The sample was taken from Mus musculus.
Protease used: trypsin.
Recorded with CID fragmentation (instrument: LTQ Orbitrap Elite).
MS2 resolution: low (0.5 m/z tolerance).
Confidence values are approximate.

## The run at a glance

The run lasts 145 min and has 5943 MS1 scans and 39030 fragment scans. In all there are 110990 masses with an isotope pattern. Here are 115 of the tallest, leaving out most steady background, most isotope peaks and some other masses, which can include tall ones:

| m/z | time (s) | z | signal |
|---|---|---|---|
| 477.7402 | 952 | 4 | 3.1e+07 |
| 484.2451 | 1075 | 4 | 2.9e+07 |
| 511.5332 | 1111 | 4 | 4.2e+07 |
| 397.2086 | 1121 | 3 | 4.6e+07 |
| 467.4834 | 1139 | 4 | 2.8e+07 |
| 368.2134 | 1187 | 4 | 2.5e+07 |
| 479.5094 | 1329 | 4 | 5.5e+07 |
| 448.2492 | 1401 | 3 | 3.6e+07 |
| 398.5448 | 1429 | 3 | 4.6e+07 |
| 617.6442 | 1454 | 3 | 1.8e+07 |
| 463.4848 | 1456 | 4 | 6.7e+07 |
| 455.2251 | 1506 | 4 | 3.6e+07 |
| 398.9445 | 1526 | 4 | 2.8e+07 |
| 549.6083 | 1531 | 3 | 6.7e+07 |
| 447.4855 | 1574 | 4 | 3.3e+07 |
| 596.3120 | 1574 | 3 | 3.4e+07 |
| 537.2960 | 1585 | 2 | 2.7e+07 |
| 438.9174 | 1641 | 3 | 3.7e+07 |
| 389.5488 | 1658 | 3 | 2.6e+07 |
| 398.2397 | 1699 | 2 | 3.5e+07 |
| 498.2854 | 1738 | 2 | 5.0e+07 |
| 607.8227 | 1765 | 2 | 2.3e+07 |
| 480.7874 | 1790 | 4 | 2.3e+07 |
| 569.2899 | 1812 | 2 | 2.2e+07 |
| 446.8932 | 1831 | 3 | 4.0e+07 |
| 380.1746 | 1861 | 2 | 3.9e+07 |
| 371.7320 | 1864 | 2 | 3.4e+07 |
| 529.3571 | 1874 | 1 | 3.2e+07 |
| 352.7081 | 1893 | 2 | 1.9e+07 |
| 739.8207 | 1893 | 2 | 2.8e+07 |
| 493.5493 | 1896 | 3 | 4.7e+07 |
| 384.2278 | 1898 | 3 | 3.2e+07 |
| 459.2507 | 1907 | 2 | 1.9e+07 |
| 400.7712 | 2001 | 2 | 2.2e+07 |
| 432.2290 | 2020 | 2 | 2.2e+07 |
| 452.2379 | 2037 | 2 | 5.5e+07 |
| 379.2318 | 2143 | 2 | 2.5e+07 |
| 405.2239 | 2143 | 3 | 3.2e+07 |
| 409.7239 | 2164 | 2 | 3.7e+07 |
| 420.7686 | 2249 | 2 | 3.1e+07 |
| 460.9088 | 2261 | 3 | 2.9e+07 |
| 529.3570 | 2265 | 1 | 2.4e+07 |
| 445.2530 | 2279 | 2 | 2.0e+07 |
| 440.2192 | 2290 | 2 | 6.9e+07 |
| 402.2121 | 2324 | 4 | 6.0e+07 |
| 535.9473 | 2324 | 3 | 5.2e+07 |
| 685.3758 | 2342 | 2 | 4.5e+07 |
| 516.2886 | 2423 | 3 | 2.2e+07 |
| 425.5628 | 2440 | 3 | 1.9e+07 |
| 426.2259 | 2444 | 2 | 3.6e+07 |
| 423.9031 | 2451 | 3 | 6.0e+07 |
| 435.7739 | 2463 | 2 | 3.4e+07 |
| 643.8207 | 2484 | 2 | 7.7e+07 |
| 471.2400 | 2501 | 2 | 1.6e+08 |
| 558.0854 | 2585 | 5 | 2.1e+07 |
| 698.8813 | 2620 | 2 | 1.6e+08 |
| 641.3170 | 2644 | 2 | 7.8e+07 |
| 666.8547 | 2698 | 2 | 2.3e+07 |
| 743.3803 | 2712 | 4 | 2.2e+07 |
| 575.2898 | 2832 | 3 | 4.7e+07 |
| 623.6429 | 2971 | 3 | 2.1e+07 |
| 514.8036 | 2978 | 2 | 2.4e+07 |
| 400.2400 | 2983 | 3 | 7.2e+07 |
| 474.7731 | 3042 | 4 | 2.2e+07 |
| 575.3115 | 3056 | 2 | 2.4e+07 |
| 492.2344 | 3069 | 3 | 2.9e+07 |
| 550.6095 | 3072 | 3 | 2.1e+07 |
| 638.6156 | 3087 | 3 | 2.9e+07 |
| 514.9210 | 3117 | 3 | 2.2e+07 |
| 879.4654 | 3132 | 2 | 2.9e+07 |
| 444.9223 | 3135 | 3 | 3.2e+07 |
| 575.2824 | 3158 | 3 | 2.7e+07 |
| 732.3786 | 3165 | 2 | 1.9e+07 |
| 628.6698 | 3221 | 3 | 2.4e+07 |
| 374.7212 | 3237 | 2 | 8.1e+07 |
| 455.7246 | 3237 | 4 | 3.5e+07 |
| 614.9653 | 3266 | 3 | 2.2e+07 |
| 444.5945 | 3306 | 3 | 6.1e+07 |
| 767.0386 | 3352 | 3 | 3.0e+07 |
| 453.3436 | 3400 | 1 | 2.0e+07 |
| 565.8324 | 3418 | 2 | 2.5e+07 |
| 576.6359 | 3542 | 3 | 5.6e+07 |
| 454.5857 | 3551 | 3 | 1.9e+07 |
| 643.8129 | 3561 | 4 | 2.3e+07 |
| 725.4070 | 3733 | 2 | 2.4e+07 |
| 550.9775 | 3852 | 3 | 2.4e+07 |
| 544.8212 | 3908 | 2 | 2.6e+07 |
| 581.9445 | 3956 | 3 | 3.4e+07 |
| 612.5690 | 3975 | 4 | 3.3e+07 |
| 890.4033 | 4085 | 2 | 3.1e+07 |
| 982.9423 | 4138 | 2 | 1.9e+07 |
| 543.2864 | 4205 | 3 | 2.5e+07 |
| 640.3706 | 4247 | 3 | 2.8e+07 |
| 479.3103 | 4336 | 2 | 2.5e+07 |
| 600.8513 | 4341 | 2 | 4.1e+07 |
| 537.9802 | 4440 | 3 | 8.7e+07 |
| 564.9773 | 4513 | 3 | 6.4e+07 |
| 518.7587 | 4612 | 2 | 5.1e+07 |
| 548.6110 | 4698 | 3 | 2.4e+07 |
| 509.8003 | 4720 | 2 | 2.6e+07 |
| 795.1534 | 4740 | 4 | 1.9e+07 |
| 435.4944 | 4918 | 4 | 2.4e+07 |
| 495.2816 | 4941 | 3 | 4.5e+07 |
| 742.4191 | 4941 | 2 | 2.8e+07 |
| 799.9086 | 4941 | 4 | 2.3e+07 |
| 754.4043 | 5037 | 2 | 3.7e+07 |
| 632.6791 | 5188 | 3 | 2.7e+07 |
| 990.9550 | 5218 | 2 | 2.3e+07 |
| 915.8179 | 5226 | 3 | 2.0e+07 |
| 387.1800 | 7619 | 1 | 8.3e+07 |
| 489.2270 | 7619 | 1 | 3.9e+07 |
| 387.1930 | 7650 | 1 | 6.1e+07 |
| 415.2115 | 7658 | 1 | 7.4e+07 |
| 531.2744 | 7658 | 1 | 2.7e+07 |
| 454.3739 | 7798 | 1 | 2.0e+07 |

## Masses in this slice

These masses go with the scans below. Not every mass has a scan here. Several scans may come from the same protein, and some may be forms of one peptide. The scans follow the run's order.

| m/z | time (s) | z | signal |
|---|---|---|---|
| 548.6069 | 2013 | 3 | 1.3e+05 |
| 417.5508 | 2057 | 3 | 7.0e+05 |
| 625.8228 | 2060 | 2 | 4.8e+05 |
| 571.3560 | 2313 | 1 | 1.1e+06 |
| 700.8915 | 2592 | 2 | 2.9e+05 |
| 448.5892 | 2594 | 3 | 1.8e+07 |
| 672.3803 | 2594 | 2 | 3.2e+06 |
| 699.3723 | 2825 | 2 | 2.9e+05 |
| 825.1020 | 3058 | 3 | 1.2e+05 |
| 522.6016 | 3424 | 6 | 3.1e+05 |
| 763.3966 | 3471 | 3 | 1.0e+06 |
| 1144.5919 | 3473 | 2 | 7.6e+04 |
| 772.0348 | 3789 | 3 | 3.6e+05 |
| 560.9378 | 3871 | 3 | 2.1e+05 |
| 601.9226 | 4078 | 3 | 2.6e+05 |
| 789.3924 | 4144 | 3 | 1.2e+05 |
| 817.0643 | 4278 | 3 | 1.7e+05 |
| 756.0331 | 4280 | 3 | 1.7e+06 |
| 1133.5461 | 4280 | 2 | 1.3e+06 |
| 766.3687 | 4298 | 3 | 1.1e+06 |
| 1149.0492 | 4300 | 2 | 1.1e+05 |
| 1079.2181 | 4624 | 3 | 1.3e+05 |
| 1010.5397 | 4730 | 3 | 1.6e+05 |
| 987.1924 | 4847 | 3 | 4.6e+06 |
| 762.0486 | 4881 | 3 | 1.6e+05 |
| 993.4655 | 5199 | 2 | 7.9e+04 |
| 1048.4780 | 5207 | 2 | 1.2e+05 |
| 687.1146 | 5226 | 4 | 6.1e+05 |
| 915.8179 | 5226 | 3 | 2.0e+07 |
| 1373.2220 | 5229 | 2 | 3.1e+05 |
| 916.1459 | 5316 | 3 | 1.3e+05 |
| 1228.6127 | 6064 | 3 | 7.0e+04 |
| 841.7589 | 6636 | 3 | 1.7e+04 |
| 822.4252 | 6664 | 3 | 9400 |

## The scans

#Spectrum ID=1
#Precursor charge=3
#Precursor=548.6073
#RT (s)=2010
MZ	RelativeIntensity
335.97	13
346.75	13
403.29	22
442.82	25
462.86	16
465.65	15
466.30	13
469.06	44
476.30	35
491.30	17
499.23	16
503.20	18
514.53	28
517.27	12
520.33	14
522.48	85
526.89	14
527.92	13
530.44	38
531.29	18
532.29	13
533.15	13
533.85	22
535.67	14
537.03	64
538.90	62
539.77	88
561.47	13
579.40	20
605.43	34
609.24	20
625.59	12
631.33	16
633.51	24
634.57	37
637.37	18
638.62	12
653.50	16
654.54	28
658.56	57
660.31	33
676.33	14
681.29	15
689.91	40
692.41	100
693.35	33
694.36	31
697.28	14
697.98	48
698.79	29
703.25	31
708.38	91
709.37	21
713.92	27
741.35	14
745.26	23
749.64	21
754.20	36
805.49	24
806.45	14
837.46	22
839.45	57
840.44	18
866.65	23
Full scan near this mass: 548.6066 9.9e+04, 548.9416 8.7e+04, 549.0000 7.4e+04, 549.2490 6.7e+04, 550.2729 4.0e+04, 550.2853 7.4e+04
Peaks accounted for: 491.30 -> y_4; 605.43 -> y_5 +N; 692.41 -> y_6 +S; 805.49 -> y_7 +I; 403.29 -> y_7 2+; 469.06 -> y_8 2+ +M; 625.59 -> y_11 2+ +ALE; 689.91 -> y_12 2+ +E; 754.20 -> y_13 2+ +Q; 466.30 -> b_4; 579.40 -> b_5 +L; 708.38 -> b_6 +E; 839.45 -> b_7 +M; 520.33 -> b_9 2+ +IS; 749.64 -> b_13 2+; 693.35 -> y_6 isotope; 709.37 -> b_6 isotope; 806.45 -> y_7 isotope; 840.44 -> b_7 isotope
Call: HQEALEMISNSKEK
Posterior probability: 99%
Runners-up: none
From: Secernin-3 (Scrn3, Q3TMH2)

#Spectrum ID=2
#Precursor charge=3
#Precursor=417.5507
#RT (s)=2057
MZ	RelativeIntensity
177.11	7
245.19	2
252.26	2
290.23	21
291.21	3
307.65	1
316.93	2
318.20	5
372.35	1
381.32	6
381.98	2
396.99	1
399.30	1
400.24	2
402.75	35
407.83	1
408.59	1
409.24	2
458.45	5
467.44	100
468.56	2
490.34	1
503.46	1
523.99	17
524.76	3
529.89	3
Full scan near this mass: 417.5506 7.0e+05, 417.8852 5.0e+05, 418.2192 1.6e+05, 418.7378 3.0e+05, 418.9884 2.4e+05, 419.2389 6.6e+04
Peaks accounted for: 402.75 -> y_3 +VRK; 252.26 -> y_4 2+ +T; 381.32 -> y_6 2+ +EE; 467.44 -> y_8 2+ +GD; 523.99 -> y_9 2+ +L; 318.20 -> b_2 +(cam)-FL; 458.45 -> y_8-H2O 2+; 177.11 -> a_1; 290.23 -> a_2
Call: (cam)-FLGDEETVRK
Posterior probability: 85%
Runners-up: none
From: Phosphoglycerate mutase 2 (Pgam2, O70250) (or a close relative)

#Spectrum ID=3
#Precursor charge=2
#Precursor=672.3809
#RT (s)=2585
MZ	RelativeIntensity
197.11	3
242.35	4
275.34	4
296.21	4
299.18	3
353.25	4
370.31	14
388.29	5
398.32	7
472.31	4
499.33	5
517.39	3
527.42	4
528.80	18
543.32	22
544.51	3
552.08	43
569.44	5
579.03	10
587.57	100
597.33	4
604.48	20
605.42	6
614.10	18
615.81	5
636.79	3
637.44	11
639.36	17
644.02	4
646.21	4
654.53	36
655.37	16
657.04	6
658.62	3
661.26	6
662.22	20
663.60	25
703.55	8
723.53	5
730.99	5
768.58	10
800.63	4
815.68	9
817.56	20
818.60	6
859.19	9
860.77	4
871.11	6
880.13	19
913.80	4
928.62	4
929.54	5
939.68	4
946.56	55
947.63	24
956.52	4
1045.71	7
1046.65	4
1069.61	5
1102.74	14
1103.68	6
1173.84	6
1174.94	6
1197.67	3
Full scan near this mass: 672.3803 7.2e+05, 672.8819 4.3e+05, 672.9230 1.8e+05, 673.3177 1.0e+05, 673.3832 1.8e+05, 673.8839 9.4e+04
Peaks accounted for: 275.34 -> y_2 +KK; 388.29 -> y_3 +L; 517.39 -> y_4 +E; 604.48 -> y_5 +S; 703.55 -> y_6 +V; 817.56 -> y_7 +N; 946.56 -> y_8 +E; 1045.71 -> y_9 +V; 1102.74 -> y_10 +G; 552.08 -> y_10 2+; 1173.84 -> y_11 +A; 587.57 -> y_11 2+; 644.02 -> y_12 2+ +L; 242.35 -> b_3 +GLA; 299.18 -> b_4 +G; 398.32 -> b_5 +V; 527.42 -> b_6 +E; 956.52 -> b_10; 1069.61 -> b_11 +L; 1197.67 -> b_12 +K; 800.63 -> y_7-NH3; 929.54 -> y_8-NH3; 723.53 -> b_8-NH3; 370.31 -> a_5; 663.60 -> precursor-H2O 2+; 605.42 -> y_5 isotope; 818.60 -> y_7 isotope; 947.63 -> y_8 isotope; 1046.65 -> y_9 isotope; 1103.68 -> y_10 isotope
Call: GLAGVENVSELKK
Posterior probability: 99%
Runners-up: none
From: Glycogen phosphorylase, muscle form (Pygm, Q9WUB3)

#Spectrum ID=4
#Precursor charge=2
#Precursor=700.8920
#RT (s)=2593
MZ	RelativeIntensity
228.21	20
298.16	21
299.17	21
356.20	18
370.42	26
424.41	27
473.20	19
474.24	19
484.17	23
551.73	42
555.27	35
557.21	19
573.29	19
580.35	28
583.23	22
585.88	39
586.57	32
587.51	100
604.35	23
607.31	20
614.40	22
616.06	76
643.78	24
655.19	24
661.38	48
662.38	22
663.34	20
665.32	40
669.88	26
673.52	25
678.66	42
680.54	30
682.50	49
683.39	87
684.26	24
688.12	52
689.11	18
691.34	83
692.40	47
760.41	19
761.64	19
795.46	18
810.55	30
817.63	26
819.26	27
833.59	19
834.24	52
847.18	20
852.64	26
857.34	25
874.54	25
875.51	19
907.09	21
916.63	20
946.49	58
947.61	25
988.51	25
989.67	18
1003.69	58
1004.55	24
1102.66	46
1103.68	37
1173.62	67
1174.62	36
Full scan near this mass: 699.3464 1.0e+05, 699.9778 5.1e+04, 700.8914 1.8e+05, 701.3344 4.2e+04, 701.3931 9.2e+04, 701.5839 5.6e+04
Peaks accounted for: nothing assigned
Call: no reliable match

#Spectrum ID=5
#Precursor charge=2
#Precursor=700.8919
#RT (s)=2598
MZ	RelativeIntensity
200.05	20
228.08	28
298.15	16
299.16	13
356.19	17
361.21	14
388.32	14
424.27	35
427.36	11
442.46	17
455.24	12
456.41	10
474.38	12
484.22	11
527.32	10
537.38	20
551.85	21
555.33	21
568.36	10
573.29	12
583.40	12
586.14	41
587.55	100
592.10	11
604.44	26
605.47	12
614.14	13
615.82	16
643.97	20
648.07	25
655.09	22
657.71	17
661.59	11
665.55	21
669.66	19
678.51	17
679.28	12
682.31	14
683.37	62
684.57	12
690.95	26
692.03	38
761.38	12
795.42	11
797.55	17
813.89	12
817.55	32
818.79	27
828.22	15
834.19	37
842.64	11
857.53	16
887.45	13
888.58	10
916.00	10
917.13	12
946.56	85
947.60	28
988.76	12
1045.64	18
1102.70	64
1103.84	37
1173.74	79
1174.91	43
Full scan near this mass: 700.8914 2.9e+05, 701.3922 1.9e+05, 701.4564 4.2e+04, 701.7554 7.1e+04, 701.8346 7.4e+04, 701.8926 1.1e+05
Compared with scan 3, this peptide measures about 57.02 Da heavier. Recurring here: that scan's y_7, y_8, y_9, y_10, y_10 2+, y_11, y_11 2+ and y_12 2+. Shifted by that mass: that scan's b_4 to 356.19, b_5 to 455.24.
Peaks accounted for: 388.32 -> y_3 +LKK; 604.44 -> y_5 +SE; 817.55 -> y_7 +NV; 946.56 -> y_8 +E; 1045.64 -> y_9 +V; 1102.70 -> y_10 +G; 551.85 -> y_10 2+; 1173.74 -> y_11 +A; 587.55 -> y_11 2+; 643.97 -> y_12 2+ +L; 228.08 -> b_2 +(cam)-GL; 356.19 -> b_4 +AG; 455.24 -> b_5 +V; 797.55 -> b_8 +ENV; 427.36 -> a_5; 692.03 -> precursor-H2O 2+; 605.47 -> y_5 isotope; 947.60 -> y_8 isotope; 1103.84 -> y_10 isotope; 1174.91 -> y_11 isotope
Call: (cam)-GLAGVENVSELKK
Posterior probability: 85%
Runners-up: none
From: Glycogen phosphorylase, muscle form (Pygm, Q9WUB3)

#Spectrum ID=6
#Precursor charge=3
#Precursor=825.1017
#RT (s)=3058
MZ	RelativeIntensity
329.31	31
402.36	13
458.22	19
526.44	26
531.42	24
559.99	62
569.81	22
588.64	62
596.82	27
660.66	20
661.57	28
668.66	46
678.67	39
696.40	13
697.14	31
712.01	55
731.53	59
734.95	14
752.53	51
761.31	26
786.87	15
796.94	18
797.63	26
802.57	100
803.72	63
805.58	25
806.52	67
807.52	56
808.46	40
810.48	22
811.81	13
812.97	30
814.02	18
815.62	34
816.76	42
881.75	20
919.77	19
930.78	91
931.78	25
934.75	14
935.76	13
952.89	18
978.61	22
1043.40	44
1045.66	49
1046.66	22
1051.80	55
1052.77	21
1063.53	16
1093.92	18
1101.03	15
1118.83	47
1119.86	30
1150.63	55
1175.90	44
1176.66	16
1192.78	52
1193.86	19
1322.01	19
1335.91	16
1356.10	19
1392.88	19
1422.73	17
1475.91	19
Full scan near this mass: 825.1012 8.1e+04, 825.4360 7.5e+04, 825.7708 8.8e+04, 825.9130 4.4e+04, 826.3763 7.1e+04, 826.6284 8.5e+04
Peaks accounted for: 806.52 -> y_6; 1118.83 -> y_9 +PSQ; 559.99 -> y_9 2+; 1175.90 -> y_10 +G; 588.64 -> y_10 2+; 1335.91 -> y_11 +C(cam); 668.66 -> y_11 2+; 1422.73 -> y_12 +S; 712.01 -> y_12 2+; 796.94 -> y_14 2+ +AV; 881.75 -> b_7; 952.89 -> b_8 +A; 1051.80 -> b_9 +V; 1356.10 -> b_12 +SC(cam)G; 678.67 -> b_12 2+; 978.61 -> b_17 2+; 1043.40 -> b_18 2+ +E; 1093.92 -> b_19 2+ +T; 526.44 -> b_4 or b_9 2+; 934.75 -> y_7 or b_8-H2O; 1052.77 -> b_9 isotope; 1119.86 -> y_9 isotope
Call: (cam)-KLVKEIIAVSC(cam)GPSQC(cam)QETIR
Posterior probability: 40%
Runners-up: KLVK(cam)EIIAVSC(cam)GPSQC(cam)QETIR 10%; K(cam)LVKEIIAVSC(cam)GPSQC(cam)QETIR 10%; KLVKE(cam)IIAVSC(cam)GPSQC(cam)QETIR 10%
The site of the modification is ambiguous.
From: Electron transfer flavoprotein subunit beta (Etfb, Q9DCW4), if the peptide is right

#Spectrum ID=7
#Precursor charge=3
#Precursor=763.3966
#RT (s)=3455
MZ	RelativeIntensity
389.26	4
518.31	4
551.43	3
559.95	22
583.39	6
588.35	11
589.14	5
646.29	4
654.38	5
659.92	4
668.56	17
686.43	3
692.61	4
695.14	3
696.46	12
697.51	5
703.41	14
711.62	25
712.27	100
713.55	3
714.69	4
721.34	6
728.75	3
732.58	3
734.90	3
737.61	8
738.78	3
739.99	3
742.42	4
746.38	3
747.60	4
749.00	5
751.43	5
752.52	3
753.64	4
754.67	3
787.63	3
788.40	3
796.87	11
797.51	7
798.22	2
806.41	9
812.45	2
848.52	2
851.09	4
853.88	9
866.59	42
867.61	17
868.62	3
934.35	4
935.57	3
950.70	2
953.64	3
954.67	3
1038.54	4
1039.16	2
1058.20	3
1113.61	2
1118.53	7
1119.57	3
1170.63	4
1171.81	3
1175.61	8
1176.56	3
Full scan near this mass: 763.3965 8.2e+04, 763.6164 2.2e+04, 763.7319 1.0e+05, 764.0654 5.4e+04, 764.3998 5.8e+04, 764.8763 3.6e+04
Peaks accounted for: 389.26 -> y_3 +TIR; 518.31 -> y_4 +E; 646.29 -> y_5 +Q; 806.41 -> y_6 +C(cam); 934.35 -> y_7 +Q; 1118.53 -> y_9 +PS; 559.95 -> y_9 2+; 1175.61 -> y_10 +G; 588.35 -> y_10 2+; 712.27 -> y_12 2+ +SC(cam); 796.87 -> y_14 2+ +AV; 853.88 -> y_15 2+ +I; 1038.54 -> y_18 2+ +KEI; 583.39 -> b_5; 696.46 -> b_6 +I; 866.59 -> b_8 +AV; 953.64 -> b_9 +S; 1113.61 -> b_10 +C(cam); 1170.63 -> b_11 +G; 848.52 -> b_8-H2O; 668.56 -> y_11 2+ or a_6; 697.51 -> b_6 isotope; 867.61 -> b_8 isotope; 1119.57 -> y_9 isotope; 1171.81 -> b_11 isotope; 1176.56 -> y_10 isotope
Call: LVKEIIAVSC(cam)GPSQC(cam)QETIR
Posterior probability: 99%
Runners-up: none
From: Electron transfer flavoprotein subunit beta (Etfb, Q9DCW4)

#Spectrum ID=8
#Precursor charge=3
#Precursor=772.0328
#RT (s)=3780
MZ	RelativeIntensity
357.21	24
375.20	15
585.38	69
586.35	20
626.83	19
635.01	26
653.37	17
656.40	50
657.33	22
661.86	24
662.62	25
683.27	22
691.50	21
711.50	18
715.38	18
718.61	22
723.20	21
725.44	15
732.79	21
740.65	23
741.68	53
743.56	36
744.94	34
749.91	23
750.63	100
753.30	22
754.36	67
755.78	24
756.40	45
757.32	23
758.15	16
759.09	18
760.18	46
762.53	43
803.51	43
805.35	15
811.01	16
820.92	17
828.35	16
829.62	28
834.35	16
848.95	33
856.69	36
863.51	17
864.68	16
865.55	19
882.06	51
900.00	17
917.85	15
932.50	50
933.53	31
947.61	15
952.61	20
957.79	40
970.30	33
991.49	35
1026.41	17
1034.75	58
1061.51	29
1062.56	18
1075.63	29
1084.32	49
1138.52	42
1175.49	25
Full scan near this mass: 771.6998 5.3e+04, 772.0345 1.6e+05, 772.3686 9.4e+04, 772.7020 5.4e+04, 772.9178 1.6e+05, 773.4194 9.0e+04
Peaks accounted for: 375.20 -> y_3 +EVK; 585.38 -> y_5 +PI; 656.40 -> y_6 +A; 803.51 -> y_7 +M(ox); 932.50 -> y_8 +E; 1061.51 -> y_9 +E; 1175.49 -> y_10 +N; 661.86 -> y_11 2+ +F; 743.56 -> y_12 2+ +Y; 828.35 -> b_8; 991.49 -> b_9 +Y; 1138.52 -> b_10 +F; 626.83 -> b_11 2+ +N; 691.50 -> b_12 2+ +E; 755.78 -> b_13 2+ +E; 829.62 -> b_14 2+ +M(ox); 970.30 -> b_17 2+ +API; 1034.75 -> b_18 2+ +E; 1084.32 -> b_19 2+ +V; 357.21 -> y_3-H2O; 754.36 -> b_7-NH3; 586.35 -> y_5 isotope; 657.33 -> y_6 isotope; 933.53 -> y_8 isotope; 1062.56 -> y_9 isotope
Call: WKAANEAGYFNEEM(ox)APIEVK isolated at M+1
Posterior probability: 90%
Runners-up: none
From: 3-ketoacyl-CoA thiolase, mitochondrial (Acaa2, Q8BWT1)

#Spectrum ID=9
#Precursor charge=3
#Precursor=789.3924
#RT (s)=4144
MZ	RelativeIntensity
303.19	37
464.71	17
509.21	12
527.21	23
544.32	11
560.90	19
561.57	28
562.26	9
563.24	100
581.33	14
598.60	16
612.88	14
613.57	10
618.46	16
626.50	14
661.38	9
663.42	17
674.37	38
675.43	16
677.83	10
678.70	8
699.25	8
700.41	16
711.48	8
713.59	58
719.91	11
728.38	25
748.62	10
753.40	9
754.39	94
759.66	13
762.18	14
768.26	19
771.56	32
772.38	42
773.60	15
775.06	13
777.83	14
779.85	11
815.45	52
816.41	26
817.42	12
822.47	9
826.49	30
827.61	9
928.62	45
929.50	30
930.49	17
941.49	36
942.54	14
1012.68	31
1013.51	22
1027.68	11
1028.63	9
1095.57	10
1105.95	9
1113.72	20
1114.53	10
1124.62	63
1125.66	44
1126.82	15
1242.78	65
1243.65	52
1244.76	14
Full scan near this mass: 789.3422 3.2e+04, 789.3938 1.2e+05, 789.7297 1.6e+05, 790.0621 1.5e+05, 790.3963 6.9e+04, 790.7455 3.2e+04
Peaks accounted for: 303.19 -> y_2 +KR; 581.33 -> y_4 +YD; 728.38 -> y_5 +F; 815.45 -> y_6 +S; 928.62 -> y_7 +I; 1027.68 -> y_8 +V; 1124.62 -> y_9 +P; 563.24 -> y_9 2+; 677.83 -> y_11 2+ +TE; 713.59 -> y_12 2+ +A; 1105.95 -> y_18 2+; 663.42 -> b_5; 826.49 -> b_6 +Y; 941.49 -> b_7 +N(deam); 1012.68 -> b_8 +A; 1113.72 -> b_9 +T; 1242.78 -> b_10 +E; 719.91 -> b_12 2+ +PV; 1095.57 -> b_9-H2O; 612.88 -> b_10-H2O 2+; 661.38 -> b_11-H2O 2+; 816.41 -> y_6 isotope; 827.61 -> b_6 isotope; 929.50 -> y_7 isotope; 942.54 -> b_7 isotope; 1013.51 -> b_8 isotope; 1028.63 -> y_8 isotope; 1114.53 -> b_9 isotope; 1125.66 -> y_9 isotope; 1243.65 -> b_10 isotope
Call: RLETYYN(deam)ATEPVISFYDKR
Posterior probability: 98%
Runners-up: none
From: Adenylate kinase isoenzyme 1 (Ak1, Q9R0Y5)

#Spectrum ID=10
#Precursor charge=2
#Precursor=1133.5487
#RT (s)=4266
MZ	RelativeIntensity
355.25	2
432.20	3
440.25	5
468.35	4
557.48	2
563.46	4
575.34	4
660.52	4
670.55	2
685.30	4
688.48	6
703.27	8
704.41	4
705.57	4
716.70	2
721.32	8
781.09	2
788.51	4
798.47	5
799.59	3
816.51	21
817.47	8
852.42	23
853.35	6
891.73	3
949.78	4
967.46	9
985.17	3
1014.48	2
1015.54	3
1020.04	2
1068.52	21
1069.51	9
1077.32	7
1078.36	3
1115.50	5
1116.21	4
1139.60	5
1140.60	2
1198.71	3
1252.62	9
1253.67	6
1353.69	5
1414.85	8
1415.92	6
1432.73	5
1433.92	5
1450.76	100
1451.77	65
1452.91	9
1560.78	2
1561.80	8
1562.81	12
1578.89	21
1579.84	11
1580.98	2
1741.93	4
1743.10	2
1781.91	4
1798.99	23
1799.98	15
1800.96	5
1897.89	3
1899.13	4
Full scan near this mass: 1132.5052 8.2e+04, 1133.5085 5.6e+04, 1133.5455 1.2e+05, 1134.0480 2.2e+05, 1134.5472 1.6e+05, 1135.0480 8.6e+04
Peaks accounted for: 432.20 -> y_3 +QER; 563.46 -> y_4 +M; 721.32 -> y_6 +GT; 852.42 -> y_7 +M; 967.46 -> y_8 +D; 1068.52 -> y_9 +T; 1139.60 -> y_10 +A; 1252.62 -> y_11 +L; 1353.69 -> y_12 +T; 1450.76 -> y_13 +P; 1578.89 -> y_14 +Q; 1741.93 -> y_15 +Y; 1798.99 -> y_16 +G; 1897.89 -> y_17 +V; 985.17 -> y_18 2+ +A; 1077.32 -> y_20 2+ +PS; 468.35 -> b_5; 688.48 -> b_7 +GY; 816.51 -> b_8 +Q; 1014.48 -> b_10 +PT; 1198.71 -> b_12 +LA; 1414.85 -> b_14 +TD; 703.27 -> y_6-H2O; 1432.73 -> y_13-H2O; 1560.78 -> y_14-H2O; 1561.80 -> y_14-NH3; 1781.91 -> y_16-NH3; 670.55 -> b_7-H2O; 798.47 -> b_8-H2O; 660.52 -> a_7; 788.51 -> a_8; 817.47 -> b_8 isotope; 853.35 -> y_7 isotope; 1069.51 -> y_9 isotope; 1140.60 -> y_10 isotope; 1253.67 -> y_11 isotope; 1415.92 -> b_14 isotope; 1433.92 -> y_13-H2O isotope; 1451.77 -> y_13 isotope; 1579.84 -> y_14 isotope; 1743.10 -> y_15 isotope; 1799.98 -> y_16 isotope
Call: IPSAVGYQPTLATDMGTMQER
Posterior probability: 99%
Runners-up: none
From: ATP synthase F(1) complex catalytic subunit beta, mitochondrial (Atp5f1b, P56480)

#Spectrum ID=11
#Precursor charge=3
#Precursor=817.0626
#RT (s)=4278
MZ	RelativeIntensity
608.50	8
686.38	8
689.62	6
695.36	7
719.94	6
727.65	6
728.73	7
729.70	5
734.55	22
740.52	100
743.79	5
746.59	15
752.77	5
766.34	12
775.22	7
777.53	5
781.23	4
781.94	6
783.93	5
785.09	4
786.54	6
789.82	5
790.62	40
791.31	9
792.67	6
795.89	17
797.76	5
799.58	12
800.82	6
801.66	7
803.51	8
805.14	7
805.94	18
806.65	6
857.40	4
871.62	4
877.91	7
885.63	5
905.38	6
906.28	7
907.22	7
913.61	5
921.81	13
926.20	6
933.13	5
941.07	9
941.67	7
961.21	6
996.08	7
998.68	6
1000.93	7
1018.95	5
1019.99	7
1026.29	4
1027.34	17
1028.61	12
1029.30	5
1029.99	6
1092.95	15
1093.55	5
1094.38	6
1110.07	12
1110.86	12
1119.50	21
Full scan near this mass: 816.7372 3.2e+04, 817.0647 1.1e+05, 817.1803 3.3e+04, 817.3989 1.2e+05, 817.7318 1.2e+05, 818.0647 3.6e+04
Peaks accounted for: 695.36 -> y_7; 766.34 -> y_8 +A; 921.81 -> b_19 2+; 1110.07 -> y_23-H2O 2+; 941.07 -> b_20-H2O 2+; 1119.50 -> y_23 2+ or b_11-H2O
Call: VIPAADLSEQISTAGTEASGTGN(deam)MK
Posterior probability: 45%
Runners-up: none
From: Glycogen phosphorylase, muscle form (Pygm, Q9WUB3), if the peptide is right

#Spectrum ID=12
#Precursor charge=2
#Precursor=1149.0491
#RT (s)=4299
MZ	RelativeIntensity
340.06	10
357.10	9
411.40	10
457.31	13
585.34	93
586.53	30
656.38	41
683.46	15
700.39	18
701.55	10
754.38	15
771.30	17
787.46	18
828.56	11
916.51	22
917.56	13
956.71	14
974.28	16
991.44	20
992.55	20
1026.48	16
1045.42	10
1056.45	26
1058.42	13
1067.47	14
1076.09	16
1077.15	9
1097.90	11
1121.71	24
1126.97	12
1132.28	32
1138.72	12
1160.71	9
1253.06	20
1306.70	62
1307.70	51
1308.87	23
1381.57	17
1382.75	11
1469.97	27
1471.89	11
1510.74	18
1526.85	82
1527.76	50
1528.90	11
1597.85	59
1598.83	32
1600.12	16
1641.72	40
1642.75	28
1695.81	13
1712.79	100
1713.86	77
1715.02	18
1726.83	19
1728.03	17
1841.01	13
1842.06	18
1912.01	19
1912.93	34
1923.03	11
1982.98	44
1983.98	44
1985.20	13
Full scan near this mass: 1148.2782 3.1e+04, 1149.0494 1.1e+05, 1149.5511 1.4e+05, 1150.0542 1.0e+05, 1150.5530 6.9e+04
Peaks accounted for: 585.34 -> y_5; 656.38 -> y_6 +A; 787.46 -> y_7 +M; 916.51 -> y_8 +E; 1045.42 -> y_9 +E; 1306.70 -> y_11 +FN; 1469.97 -> y_12 +Y; 1526.85 -> y_13 +G; 1597.85 -> y_14 +A; 1726.83 -> y_15 +E; 1841.01 -> y_16 +N; 1912.01 -> y_17 +A; 956.71 -> y_17 2+; 1982.98 -> y_18 +A; 1056.45 -> y_19 2+ +K; 457.31 -> b_4; 700.39 -> b_6 +NE; 771.30 -> b_7 +A; 828.56 -> b_8 +G; 991.44 -> b_9 +Y; 1138.72 -> b_10 +F; 1381.57 -> b_12 +NE; 1510.74 -> b_13 +E; 1641.72 -> b_14 +M; 1712.79 -> b_15 +A; 1923.03 -> b_17 +PI; 1026.48 -> b_18 2+ +E; 1076.09 -> b_19 2+ +V; 683.46 -> b_6-NH3; 754.38 -> b_7-NH3; 1695.81 -> b_15-NH3; 586.53 -> y_5 isotope; 701.55 -> b_6 isotope; 917.56 -> y_8 isotope; 1307.70 -> y_11 isotope; 1382.75 -> b_12 isotope; 1527.76 -> y_13 isotope; 1598.83 -> y_14 isotope; 1642.75 -> b_14 isotope; 1713.86 -> b_15 isotope; 1728.03 -> y_15 isotope; 1842.06 -> y_16 isotope; 1983.98 -> y_18 isotope
Call: WKAANEAGYFNEEMAPIEVK
Posterior probability: 99%
Runners-up: none
From: 3-ketoacyl-CoA thiolase, mitochondrial (Acaa2, Q8BWT1)

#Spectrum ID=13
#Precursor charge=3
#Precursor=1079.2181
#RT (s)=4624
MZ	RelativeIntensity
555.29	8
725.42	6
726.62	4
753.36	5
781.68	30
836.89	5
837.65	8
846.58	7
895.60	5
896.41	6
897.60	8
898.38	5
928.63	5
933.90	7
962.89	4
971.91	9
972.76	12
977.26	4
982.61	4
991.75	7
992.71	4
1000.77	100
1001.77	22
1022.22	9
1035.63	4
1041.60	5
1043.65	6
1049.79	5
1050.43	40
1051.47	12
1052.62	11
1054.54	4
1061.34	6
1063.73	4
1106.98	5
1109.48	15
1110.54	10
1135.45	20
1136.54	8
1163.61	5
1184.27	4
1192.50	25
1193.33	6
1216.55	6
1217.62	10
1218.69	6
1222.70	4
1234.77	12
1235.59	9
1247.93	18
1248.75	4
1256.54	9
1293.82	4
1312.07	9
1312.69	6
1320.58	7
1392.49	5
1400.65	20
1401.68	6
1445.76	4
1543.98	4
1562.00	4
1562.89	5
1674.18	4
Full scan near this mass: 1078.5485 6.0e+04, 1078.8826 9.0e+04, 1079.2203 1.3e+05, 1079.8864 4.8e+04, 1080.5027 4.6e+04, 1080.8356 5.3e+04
Peaks accounted for: nothing assigned
Call: no peptide assigned

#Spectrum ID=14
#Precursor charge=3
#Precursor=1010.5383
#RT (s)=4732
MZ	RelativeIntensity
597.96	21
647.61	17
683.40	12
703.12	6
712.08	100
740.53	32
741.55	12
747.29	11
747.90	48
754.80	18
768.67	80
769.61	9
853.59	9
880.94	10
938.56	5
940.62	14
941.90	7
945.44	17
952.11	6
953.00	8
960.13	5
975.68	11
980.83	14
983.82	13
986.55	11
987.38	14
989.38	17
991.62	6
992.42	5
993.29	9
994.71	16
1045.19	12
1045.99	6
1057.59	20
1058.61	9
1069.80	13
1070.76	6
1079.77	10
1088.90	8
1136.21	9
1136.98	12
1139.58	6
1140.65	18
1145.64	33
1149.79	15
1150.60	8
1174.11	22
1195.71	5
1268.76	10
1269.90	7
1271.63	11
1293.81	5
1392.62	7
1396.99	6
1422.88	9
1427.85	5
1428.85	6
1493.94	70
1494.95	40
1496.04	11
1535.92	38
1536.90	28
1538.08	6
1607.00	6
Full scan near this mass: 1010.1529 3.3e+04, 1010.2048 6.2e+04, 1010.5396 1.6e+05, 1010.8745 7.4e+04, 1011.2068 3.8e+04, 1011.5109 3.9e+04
Peaks accounted for: 683.40 -> y_6; 740.53 -> y_7 +G; 853.59 -> y_8 +L; 940.62 -> y_9 +S; 1069.80 -> y_10 +E; 1140.65 -> y_11 +A; 747.90 -> y_15 2+; 987.38 -> y_19 2+; 1271.63 -> y_25 2+; 1057.59 -> b_11; 597.96 -> b_12 2+ +H; 1293.81 -> b_13 +V; 647.61 -> b_13 2+; 1422.88 -> b_14 +E; 712.08 -> b_14 2+; 1535.92 -> b_15 +I; 768.67 -> b_15 2+; 880.94 -> b_18 2+ +PGA; 945.44 -> b_19 2+ +Q(deam); 1145.64 -> b_23 2+; 1174.11 -> b_24 2+ +G; 741.55 -> y_7 isotope; 1058.61 -> b_11 isotope; 1070.76 -> y_10 isotope; 1536.90 -> b_15 isotope
Call: TALAMGADRGIHVEIPGAQ(deam)AESLGPLQVAR
Posterior probability: 55%
Runners-up: TALAMGADRGIHVEIPGAQAESLGPLQVAR isolated at M+1 35%
From: Electron transfer flavoprotein subunit beta (Etfb, Q9DCW4)

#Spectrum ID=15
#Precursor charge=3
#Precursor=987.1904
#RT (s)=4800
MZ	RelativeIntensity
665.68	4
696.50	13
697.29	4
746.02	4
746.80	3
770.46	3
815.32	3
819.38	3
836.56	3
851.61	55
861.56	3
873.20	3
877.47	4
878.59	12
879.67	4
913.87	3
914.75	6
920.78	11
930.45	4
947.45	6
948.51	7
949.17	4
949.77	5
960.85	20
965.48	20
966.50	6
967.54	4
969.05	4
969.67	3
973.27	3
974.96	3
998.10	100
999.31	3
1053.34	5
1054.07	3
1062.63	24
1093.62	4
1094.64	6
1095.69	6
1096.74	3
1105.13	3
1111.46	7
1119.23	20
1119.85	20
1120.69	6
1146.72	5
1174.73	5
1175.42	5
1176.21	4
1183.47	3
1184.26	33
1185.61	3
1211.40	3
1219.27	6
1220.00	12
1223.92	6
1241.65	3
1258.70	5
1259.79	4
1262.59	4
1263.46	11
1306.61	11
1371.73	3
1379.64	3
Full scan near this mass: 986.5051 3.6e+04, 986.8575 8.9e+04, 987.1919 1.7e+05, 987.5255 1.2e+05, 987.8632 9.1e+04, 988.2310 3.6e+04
Peaks accounted for: 878.59 -> y_8; 851.61 -> y_15 2+; 949.77 -> y_17 2+ +PV; 998.10 -> y_18 2+ +P; 1119.85 -> y_20 2+ +NE; 1184.26 -> y_21 2+ +E; 1220.00 -> y_22 2+ +A; 1263.46 -> y_23 2+ +S; 1306.61 -> y_24 2+ +S; 920.78 -> y_25 3+ +F; 965.48 -> b_9; 1258.70 -> b_12 +PPV; 1062.63 -> b_10 or y_19 2+; 879.67 -> y_8 isotope; 966.50 -> b_9 isotope; 1259.79 -> b_12 isotope
Call: SLFSSAENEPPVPLVGN(deam)WRPPQPVKGR
Posterior probability: 25%
Runners-up: SLFSSAENEPPVPLVGNWRPPQ(deam)PVKGR 10%
The site of the modification is ambiguous.
From: Carbonic anhydrase 3 (Ca3, P16015), if the peptide is right

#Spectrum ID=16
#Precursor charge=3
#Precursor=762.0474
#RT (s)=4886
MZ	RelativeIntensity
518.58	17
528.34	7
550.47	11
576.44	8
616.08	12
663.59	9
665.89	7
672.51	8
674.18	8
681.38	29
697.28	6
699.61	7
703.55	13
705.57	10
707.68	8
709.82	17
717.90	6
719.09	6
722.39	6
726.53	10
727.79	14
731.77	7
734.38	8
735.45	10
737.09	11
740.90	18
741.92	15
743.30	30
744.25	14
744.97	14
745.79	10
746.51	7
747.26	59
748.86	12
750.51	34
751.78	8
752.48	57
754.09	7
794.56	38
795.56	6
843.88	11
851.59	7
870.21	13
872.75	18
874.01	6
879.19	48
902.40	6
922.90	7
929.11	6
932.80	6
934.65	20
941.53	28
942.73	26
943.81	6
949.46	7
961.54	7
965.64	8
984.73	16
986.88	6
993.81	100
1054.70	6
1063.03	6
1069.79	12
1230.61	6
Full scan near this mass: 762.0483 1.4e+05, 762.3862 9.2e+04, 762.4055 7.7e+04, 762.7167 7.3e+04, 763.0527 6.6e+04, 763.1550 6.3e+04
Peaks accounted for: 518.58 -> y_4; 681.38 -> y_5 +Y; 794.56 -> y_6 +I; 941.53 -> y_7 +F; 1054.70 -> y_8 +L; 722.39 -> y_11 2+ +EEM; 879.19 -> y_14 2+ +PTD; 993.81 -> y_16 2+ +TQ; 528.34 -> b_4; 726.53 -> b_6 +PT; 550.47 -> b_9 2+ +DEE; 1230.61 -> b_10 +M; 616.08 -> b_10 2+; 672.51 -> b_11 2+ +L; 1069.79 -> b_17 2+; 984.73 -> y_16-H2O 2+; 737.09 -> b_12-H2O 2+; 795.56 -> y_6 isotope
Call: LK(cam)TQPTDEEMLFIYSHFK
Posterior probability: 45%
Runners-up: (cam)-LKTQPTDEEMLFIYSHFK 25%
The site of the modification is ambiguous.
From: Acyl-CoA-binding protein (Dbi, P31786), if the peptide is right

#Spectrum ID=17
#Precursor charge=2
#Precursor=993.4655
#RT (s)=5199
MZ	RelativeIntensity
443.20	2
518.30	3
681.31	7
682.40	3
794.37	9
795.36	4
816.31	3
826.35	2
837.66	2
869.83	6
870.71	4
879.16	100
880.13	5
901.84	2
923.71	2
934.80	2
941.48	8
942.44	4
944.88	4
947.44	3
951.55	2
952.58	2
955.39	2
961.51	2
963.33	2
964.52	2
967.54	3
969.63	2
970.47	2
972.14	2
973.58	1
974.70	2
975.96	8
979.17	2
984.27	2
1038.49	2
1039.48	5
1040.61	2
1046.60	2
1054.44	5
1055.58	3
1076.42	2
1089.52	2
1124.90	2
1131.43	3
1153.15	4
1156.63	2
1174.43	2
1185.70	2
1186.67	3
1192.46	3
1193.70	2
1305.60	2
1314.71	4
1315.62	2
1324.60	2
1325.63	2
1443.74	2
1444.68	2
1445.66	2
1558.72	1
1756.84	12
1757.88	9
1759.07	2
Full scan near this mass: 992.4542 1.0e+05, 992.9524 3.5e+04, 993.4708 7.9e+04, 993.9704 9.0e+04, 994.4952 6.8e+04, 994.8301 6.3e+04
Peaks accounted for: 518.30 -> y_4; 681.31 -> y_5 +Y; 794.37 -> y_6 +I; 941.48 -> y_7 +F; 1054.44 -> y_8 +L; 1314.71 -> y_10 +EM; 1443.74 -> y_11 +E; 1756.84 -> y_14 +PTD; 879.16 -> y_14 2+; 1192.46 -> b_10; 1305.60 -> b_11 +I; 1174.43 -> b_10-H2O; 682.40 -> y_5 isotope; 795.36 -> y_6 isotope; 942.44 -> y_7 isotope; 1055.58 -> y_8 isotope; 1315.62 -> y_10 isotope; 1444.68 -> y_11 isotope; 1757.88 -> y_14 isotope
Call: TQPTDEEMLFIYSHFK
Posterior probability: 99%
Runners-up: none
From: Acyl-CoA-binding protein (Dbi, P31786)

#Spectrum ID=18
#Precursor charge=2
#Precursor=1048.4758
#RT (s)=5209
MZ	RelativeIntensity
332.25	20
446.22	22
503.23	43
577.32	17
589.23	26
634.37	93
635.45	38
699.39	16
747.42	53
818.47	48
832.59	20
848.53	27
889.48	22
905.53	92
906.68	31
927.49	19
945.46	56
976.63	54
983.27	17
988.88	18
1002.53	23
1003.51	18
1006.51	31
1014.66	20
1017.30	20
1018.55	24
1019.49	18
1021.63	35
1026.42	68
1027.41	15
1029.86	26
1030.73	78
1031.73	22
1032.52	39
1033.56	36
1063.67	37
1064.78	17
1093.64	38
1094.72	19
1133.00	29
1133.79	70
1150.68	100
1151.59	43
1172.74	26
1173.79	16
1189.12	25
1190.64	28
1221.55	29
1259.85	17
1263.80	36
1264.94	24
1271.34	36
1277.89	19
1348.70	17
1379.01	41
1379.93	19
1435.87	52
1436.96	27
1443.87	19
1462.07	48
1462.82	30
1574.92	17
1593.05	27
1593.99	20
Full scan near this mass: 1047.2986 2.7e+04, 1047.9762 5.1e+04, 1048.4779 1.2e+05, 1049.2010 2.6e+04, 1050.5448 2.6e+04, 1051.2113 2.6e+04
Peaks accounted for: 832.59 -> b_7; 945.46 -> b_8 +L; 1032.52 -> b_9 +S; 1190.64 -> b_11 +SA; 1348.70 -> b_13 +SA; 889.48 -> y_9-NH3; 699.39 -> b_6-H2O; 927.49 -> b_8-H2O; 1014.66 -> b_9-H2O; 1443.87 -> b_14-H2O
Call: YFDSFGDLSSASAIM(ox)GNAKV
Posterior probability: 85%
Runners-up: none
From: Beta-globin (Hbb-bs, A8DUK4)

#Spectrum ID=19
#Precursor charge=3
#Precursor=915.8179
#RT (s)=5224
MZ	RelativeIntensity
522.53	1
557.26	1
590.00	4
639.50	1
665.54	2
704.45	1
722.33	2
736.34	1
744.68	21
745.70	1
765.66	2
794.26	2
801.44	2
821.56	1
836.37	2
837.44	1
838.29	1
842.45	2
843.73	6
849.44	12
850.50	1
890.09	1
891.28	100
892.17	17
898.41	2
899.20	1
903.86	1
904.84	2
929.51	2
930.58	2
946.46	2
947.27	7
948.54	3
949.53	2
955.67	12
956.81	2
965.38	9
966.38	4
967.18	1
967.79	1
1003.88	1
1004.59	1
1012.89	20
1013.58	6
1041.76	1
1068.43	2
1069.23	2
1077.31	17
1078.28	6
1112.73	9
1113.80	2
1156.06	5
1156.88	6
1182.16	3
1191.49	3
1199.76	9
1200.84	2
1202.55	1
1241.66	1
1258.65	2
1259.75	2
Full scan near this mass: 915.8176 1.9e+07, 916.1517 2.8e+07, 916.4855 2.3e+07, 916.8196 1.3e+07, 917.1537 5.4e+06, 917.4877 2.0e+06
Peaks accounted for: 590.00 -> y_10 2+; 744.68 -> y_13 2+ +PLV; 891.28 -> y_16 2+ +PPV; 955.67 -> y_17 2+ +E; 1012.89 -> y_18 2+ +N; 1077.31 -> y_19 2+ +E; 1112.73 -> y_20 2+ +A; 1156.06 -> y_21 2+ +S; 1199.76 -> y_22 2+ +S; 849.44 -> y_23 3+ +F; 965.38 -> b_9; 1258.65 -> b_12 +PPV; 948.54 -> b_9-NH3; 949.53 -> b_9-NH3 isotope; 966.38 -> b_9 isotope
Call: SLFSSAENEPPVPLVGNWRPPQPVK
Posterior probability: 99%
Runners-up: none
From: Carbonic anhydrase 3 (Ca3, P16015)

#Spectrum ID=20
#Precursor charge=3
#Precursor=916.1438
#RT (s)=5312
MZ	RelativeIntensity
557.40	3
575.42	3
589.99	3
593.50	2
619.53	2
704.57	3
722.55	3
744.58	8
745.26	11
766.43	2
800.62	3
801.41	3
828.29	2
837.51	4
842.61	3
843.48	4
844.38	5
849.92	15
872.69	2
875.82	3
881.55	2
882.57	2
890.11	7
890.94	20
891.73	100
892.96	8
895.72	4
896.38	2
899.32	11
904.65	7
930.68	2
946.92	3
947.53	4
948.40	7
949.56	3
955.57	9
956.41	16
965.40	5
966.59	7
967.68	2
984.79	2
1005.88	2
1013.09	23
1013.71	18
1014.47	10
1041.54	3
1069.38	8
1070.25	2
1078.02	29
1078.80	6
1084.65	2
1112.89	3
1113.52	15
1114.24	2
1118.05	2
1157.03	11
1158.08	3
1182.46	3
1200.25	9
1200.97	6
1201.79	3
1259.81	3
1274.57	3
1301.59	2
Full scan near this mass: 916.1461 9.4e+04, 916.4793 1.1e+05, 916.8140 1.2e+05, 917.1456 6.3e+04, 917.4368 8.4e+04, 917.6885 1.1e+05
Peaks accounted for: 744.58 -> y_13 2+; 842.61 -> y_15 2+ +PV; 890.94 -> y_16 2+ +P; 955.57 -> y_17 2+ +E; 1013.09 -> y_18 2+ +N(deam); 1078.02 -> y_19 2+ +E; 1113.52 -> y_20 2+ +A; 1157.03 -> y_21 2+ +S; 1200.25 -> y_22 2+ +S; 837.51 -> b_8; 966.59 -> b_9 +E; 1041.54 -> b_19 2+; 948.40 -> b_9-H2O; 949.56 -> b_9-H2O isotope; 967.68 -> b_9 isotope
Call: SLFSSAEN(deam)EPPVPLVGNWRPPQPVK
Posterior probability: 40%
Runners-up: none
From: Carbonic anhydrase 3 (Ca3, P16015), if the peptide is right

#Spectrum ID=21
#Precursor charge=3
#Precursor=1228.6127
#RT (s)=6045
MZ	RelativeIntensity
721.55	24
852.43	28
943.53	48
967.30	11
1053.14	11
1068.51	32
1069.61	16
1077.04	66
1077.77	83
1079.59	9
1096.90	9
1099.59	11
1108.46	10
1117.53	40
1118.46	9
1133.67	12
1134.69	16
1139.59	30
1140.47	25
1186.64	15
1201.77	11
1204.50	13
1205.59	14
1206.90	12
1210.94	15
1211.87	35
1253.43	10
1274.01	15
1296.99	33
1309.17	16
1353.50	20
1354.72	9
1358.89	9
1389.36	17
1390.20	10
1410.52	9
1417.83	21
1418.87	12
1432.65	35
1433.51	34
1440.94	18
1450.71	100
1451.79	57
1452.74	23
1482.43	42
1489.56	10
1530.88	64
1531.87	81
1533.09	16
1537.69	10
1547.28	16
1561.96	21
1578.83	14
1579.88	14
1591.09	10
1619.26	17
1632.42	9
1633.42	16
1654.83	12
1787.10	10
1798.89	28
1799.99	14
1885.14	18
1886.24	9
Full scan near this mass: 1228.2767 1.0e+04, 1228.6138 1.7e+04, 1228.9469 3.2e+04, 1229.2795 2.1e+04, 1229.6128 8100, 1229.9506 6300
Against scan 10, the neutral mass is about 1417.73 Da heavier. Shared peaks include scan 10's y_7, y_9, y_10, y_13, y_14, y_16 and y_20 2+.
Peaks accounted for: 852.43 -> y_7; 1068.51 -> y_9 +TD; 1139.59 -> y_10 +A; 1450.71 -> y_13 +PTL; 1578.83 -> y_14 +Q; 1798.89 -> y_16 +GY; 1077.04 -> y_20 2+; 1133.67 -> y_21 2+ +I; 1211.87 -> y_22 2+ +R(cit); 1296.99 -> y_24 2+ +LG; 1389.36 -> y_26 2+ +AL; 1432.65 -> y_27 2+ +S; 1619.26 -> y_31 2+; 1531.87 -> b_15; 1787.10 -> b_18 +PSA; 943.53 -> b_19 2+ +V; 1117.53 -> b_22 2+ +GYQ; 1186.64 -> b_12-H2O; 1482.43 -> y_28 2+ or b_29 2+; 1069.61 -> y_9 isotope; 1140.47 -> y_10 isotope; 1451.79 -> y_13 isotope; 1579.88 -> y_14 isotope; 1799.99 -> y_16 isotope
Call: FTQAGSEVSALLGR(cit)IPSAVGYQPTLATDMGTMQER
Posterior probability: 80%
Runners-up: none
From: ATP synthase F(1) complex catalytic subunit beta, mitochondrial (Atp5f1b, P56480), if the peptide is right

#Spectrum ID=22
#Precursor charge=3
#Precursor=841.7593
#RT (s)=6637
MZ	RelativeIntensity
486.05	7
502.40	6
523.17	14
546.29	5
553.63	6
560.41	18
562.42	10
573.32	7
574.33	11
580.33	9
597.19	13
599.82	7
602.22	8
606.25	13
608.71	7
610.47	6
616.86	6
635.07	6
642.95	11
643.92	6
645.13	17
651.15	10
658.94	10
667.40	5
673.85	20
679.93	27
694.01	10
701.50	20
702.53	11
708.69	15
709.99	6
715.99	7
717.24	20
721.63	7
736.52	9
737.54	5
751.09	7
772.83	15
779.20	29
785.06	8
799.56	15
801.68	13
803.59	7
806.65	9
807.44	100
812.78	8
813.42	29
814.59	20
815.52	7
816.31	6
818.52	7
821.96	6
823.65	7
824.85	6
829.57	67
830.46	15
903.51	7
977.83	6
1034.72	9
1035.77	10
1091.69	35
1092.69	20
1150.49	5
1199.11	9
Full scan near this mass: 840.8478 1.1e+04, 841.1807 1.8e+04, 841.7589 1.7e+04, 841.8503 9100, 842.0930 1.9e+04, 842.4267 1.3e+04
Peaks accounted for: 502.40 -> y_4; 573.32 -> y_5 +A; 701.50 -> y_6 +Q; 977.83 -> y_8 +YI; 1034.72 -> y_9 +G; 1091.69 -> y_10 +G; 602.22 -> b_5; 829.57 -> b_7 +NL; 610.47 -> b_10 2+ +KDF; 667.40 -> b_11 2+ +N; 717.24 -> b_12 2+ +V; 736.52 -> b_13-H2O 2+; 574.33 -> a_5; 702.53 -> y_6 isotope; 830.46 -> b_7 isotope
Call: (cam)-APNDFNLKDFNVGGYIQAVLDR
Posterior probability: 70%
Runners-up: none
From: Glycogen phosphorylase, muscle form (Pygm, Q9WUB3), if the peptide is right

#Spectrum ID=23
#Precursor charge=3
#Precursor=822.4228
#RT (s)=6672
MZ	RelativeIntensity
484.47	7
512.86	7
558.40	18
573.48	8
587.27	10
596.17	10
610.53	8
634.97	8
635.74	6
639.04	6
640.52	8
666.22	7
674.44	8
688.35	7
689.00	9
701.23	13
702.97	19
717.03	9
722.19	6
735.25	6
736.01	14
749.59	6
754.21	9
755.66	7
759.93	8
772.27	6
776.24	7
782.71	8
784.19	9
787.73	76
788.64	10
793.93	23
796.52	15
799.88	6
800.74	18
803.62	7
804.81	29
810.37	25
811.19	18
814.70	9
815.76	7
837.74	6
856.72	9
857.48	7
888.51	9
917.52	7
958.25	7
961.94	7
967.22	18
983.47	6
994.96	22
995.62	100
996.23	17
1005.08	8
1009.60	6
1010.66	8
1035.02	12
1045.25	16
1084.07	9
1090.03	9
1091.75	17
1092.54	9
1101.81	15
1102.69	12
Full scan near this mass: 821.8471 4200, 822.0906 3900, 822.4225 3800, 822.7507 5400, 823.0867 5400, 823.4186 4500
Peaks accounted for: 803.62 -> y_7; 917.52 -> y_8 +N; 701.23 -> y_12 2+; 800.74 -> y_14 2+ +QA; 967.22 -> y_17 2+ +GYI; 995.62 -> y_18 2+ +G; 1045.25 -> y_19 2+ +V; 888.51 -> b_16 2+
Call: DFNVGGYIQAVLDRNLAEN(deam)ISR
Posterior probability: 65%
Runners-up: DFNVGGYIQAVLDRN(deam)LAENISR 25%
The site of the modification is ambiguous.
From: Glycogen phosphorylase, muscle form (Pygm, Q9WUB3)

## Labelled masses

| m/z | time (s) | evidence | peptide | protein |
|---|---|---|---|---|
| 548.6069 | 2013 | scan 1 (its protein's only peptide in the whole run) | HQEALEMISNSKEK | Scrn3 (rests on one peptide) |
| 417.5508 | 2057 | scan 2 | (cam)-FLGDEETVRK | Pgam2 (or a close relative) |
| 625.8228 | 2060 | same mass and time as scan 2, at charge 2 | (cam)-FLGDEETVRK | Pgam2 (or a close relative) |
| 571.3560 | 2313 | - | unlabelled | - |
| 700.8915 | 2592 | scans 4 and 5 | (cam)-GLAGVENVSELKK | Pygm |
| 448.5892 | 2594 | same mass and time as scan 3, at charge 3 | GLAGVENVSELKK | Pygm |
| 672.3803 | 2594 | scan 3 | GLAGVENVSELKK | Pygm |
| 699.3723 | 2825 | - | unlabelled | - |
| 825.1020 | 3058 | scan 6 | (cam)-KLVKEIIAVSC(cam)GPSQC(cam)QETIR (only a guess) | Etfb, if the peptide is right |
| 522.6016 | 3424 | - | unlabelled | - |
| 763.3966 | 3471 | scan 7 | LVKEIIAVSC(cam)GPSQC(cam)QETIR | Etfb |
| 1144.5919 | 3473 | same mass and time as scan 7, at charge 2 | LVKEIIAVSC(cam)GPSQC(cam)QETIR | Etfb |
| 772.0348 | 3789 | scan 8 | WKAANEAGYFNEEM(ox)APIEVK isolated at M+1 | Acaa2 |
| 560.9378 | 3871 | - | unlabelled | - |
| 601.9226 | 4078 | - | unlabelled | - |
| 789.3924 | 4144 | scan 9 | RLETYYN(deam)ATEPVISFYDKR | Ak1 |
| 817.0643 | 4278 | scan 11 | VIPAADLSEQISTAGTEASGTGN(deam)MK (only a guess) | Pygm, if the peptide is right |
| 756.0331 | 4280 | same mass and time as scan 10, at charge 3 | IPSAVGYQPTLATDMGTMQER | Atp5f1b |
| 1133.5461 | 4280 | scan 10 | IPSAVGYQPTLATDMGTMQER | Atp5f1b |
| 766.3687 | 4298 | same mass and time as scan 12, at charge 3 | WKAANEAGYFNEEMAPIEVK | Acaa2 |
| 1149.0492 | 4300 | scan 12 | WKAANEAGYFNEEMAPIEVK | Acaa2 |
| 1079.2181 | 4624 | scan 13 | unlabelled | - |
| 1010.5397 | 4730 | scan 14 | TALAMGADRGIHVEIPGAQ(deam)AESLGPLQVAR (modification uncertain) | Etfb |
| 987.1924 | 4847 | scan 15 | SLFSSAENEPPVPLVGN(deam)WRPPQPVKGR (only a guess) | Ca3, if the peptide is right |
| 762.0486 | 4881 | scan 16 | LK(cam)TQPTDEEMLFIYSHFK (only a guess) | Dbi, if the peptide is right |
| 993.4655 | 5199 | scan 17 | TQPTDEEMLFIYSHFK | Dbi |
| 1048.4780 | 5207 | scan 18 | YFDSFGDLSSASAIM(ox)GNAKV | Hbb-bs |
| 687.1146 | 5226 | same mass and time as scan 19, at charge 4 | SLFSSAENEPPVPLVGNWRPPQPVK | Ca3 |
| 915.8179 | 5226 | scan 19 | SLFSSAENEPPVPLVGNWRPPQPVK | Ca3 |
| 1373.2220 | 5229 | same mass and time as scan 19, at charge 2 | SLFSSAENEPPVPLVGNWRPPQPVK | Ca3 |
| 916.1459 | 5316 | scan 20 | SLFSSAEN(deam)EPPVPLVGNWRPPQPVK (only a guess) | Ca3, if the peptide is right |
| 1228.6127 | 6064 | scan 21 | FTQAGSEVSALLGR(cit)IPSAVGYQPTLATDMGTMQER (uncertain) | Atp5f1b, if the peptide is right |
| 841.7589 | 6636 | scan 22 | (cam)-APNDFNLKDFNVGGYIQAVLDR (uncertain) | Pygm, if the peptide is right |
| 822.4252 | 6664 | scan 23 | DFNVGGYIQAVLDRNLAEN(deam)ISR (site uncertain) | Pygm |

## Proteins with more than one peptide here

- Scans 3, 5 and 23: 2 peptides of Glycogen phosphorylase, muscle form (Pygm, Q9WUB3). These scans cover residues 18-30 and 257-278 of its 842 residues. Scans 11 and 22 may belong here too.
- Scans 7 and 14: 2 peptides of Electron transfer flavoprotein subunit beta (Etfb, Q9DCW4). These scans cover residues 57-106 of its 255 residues. Scan 6 may belong here too.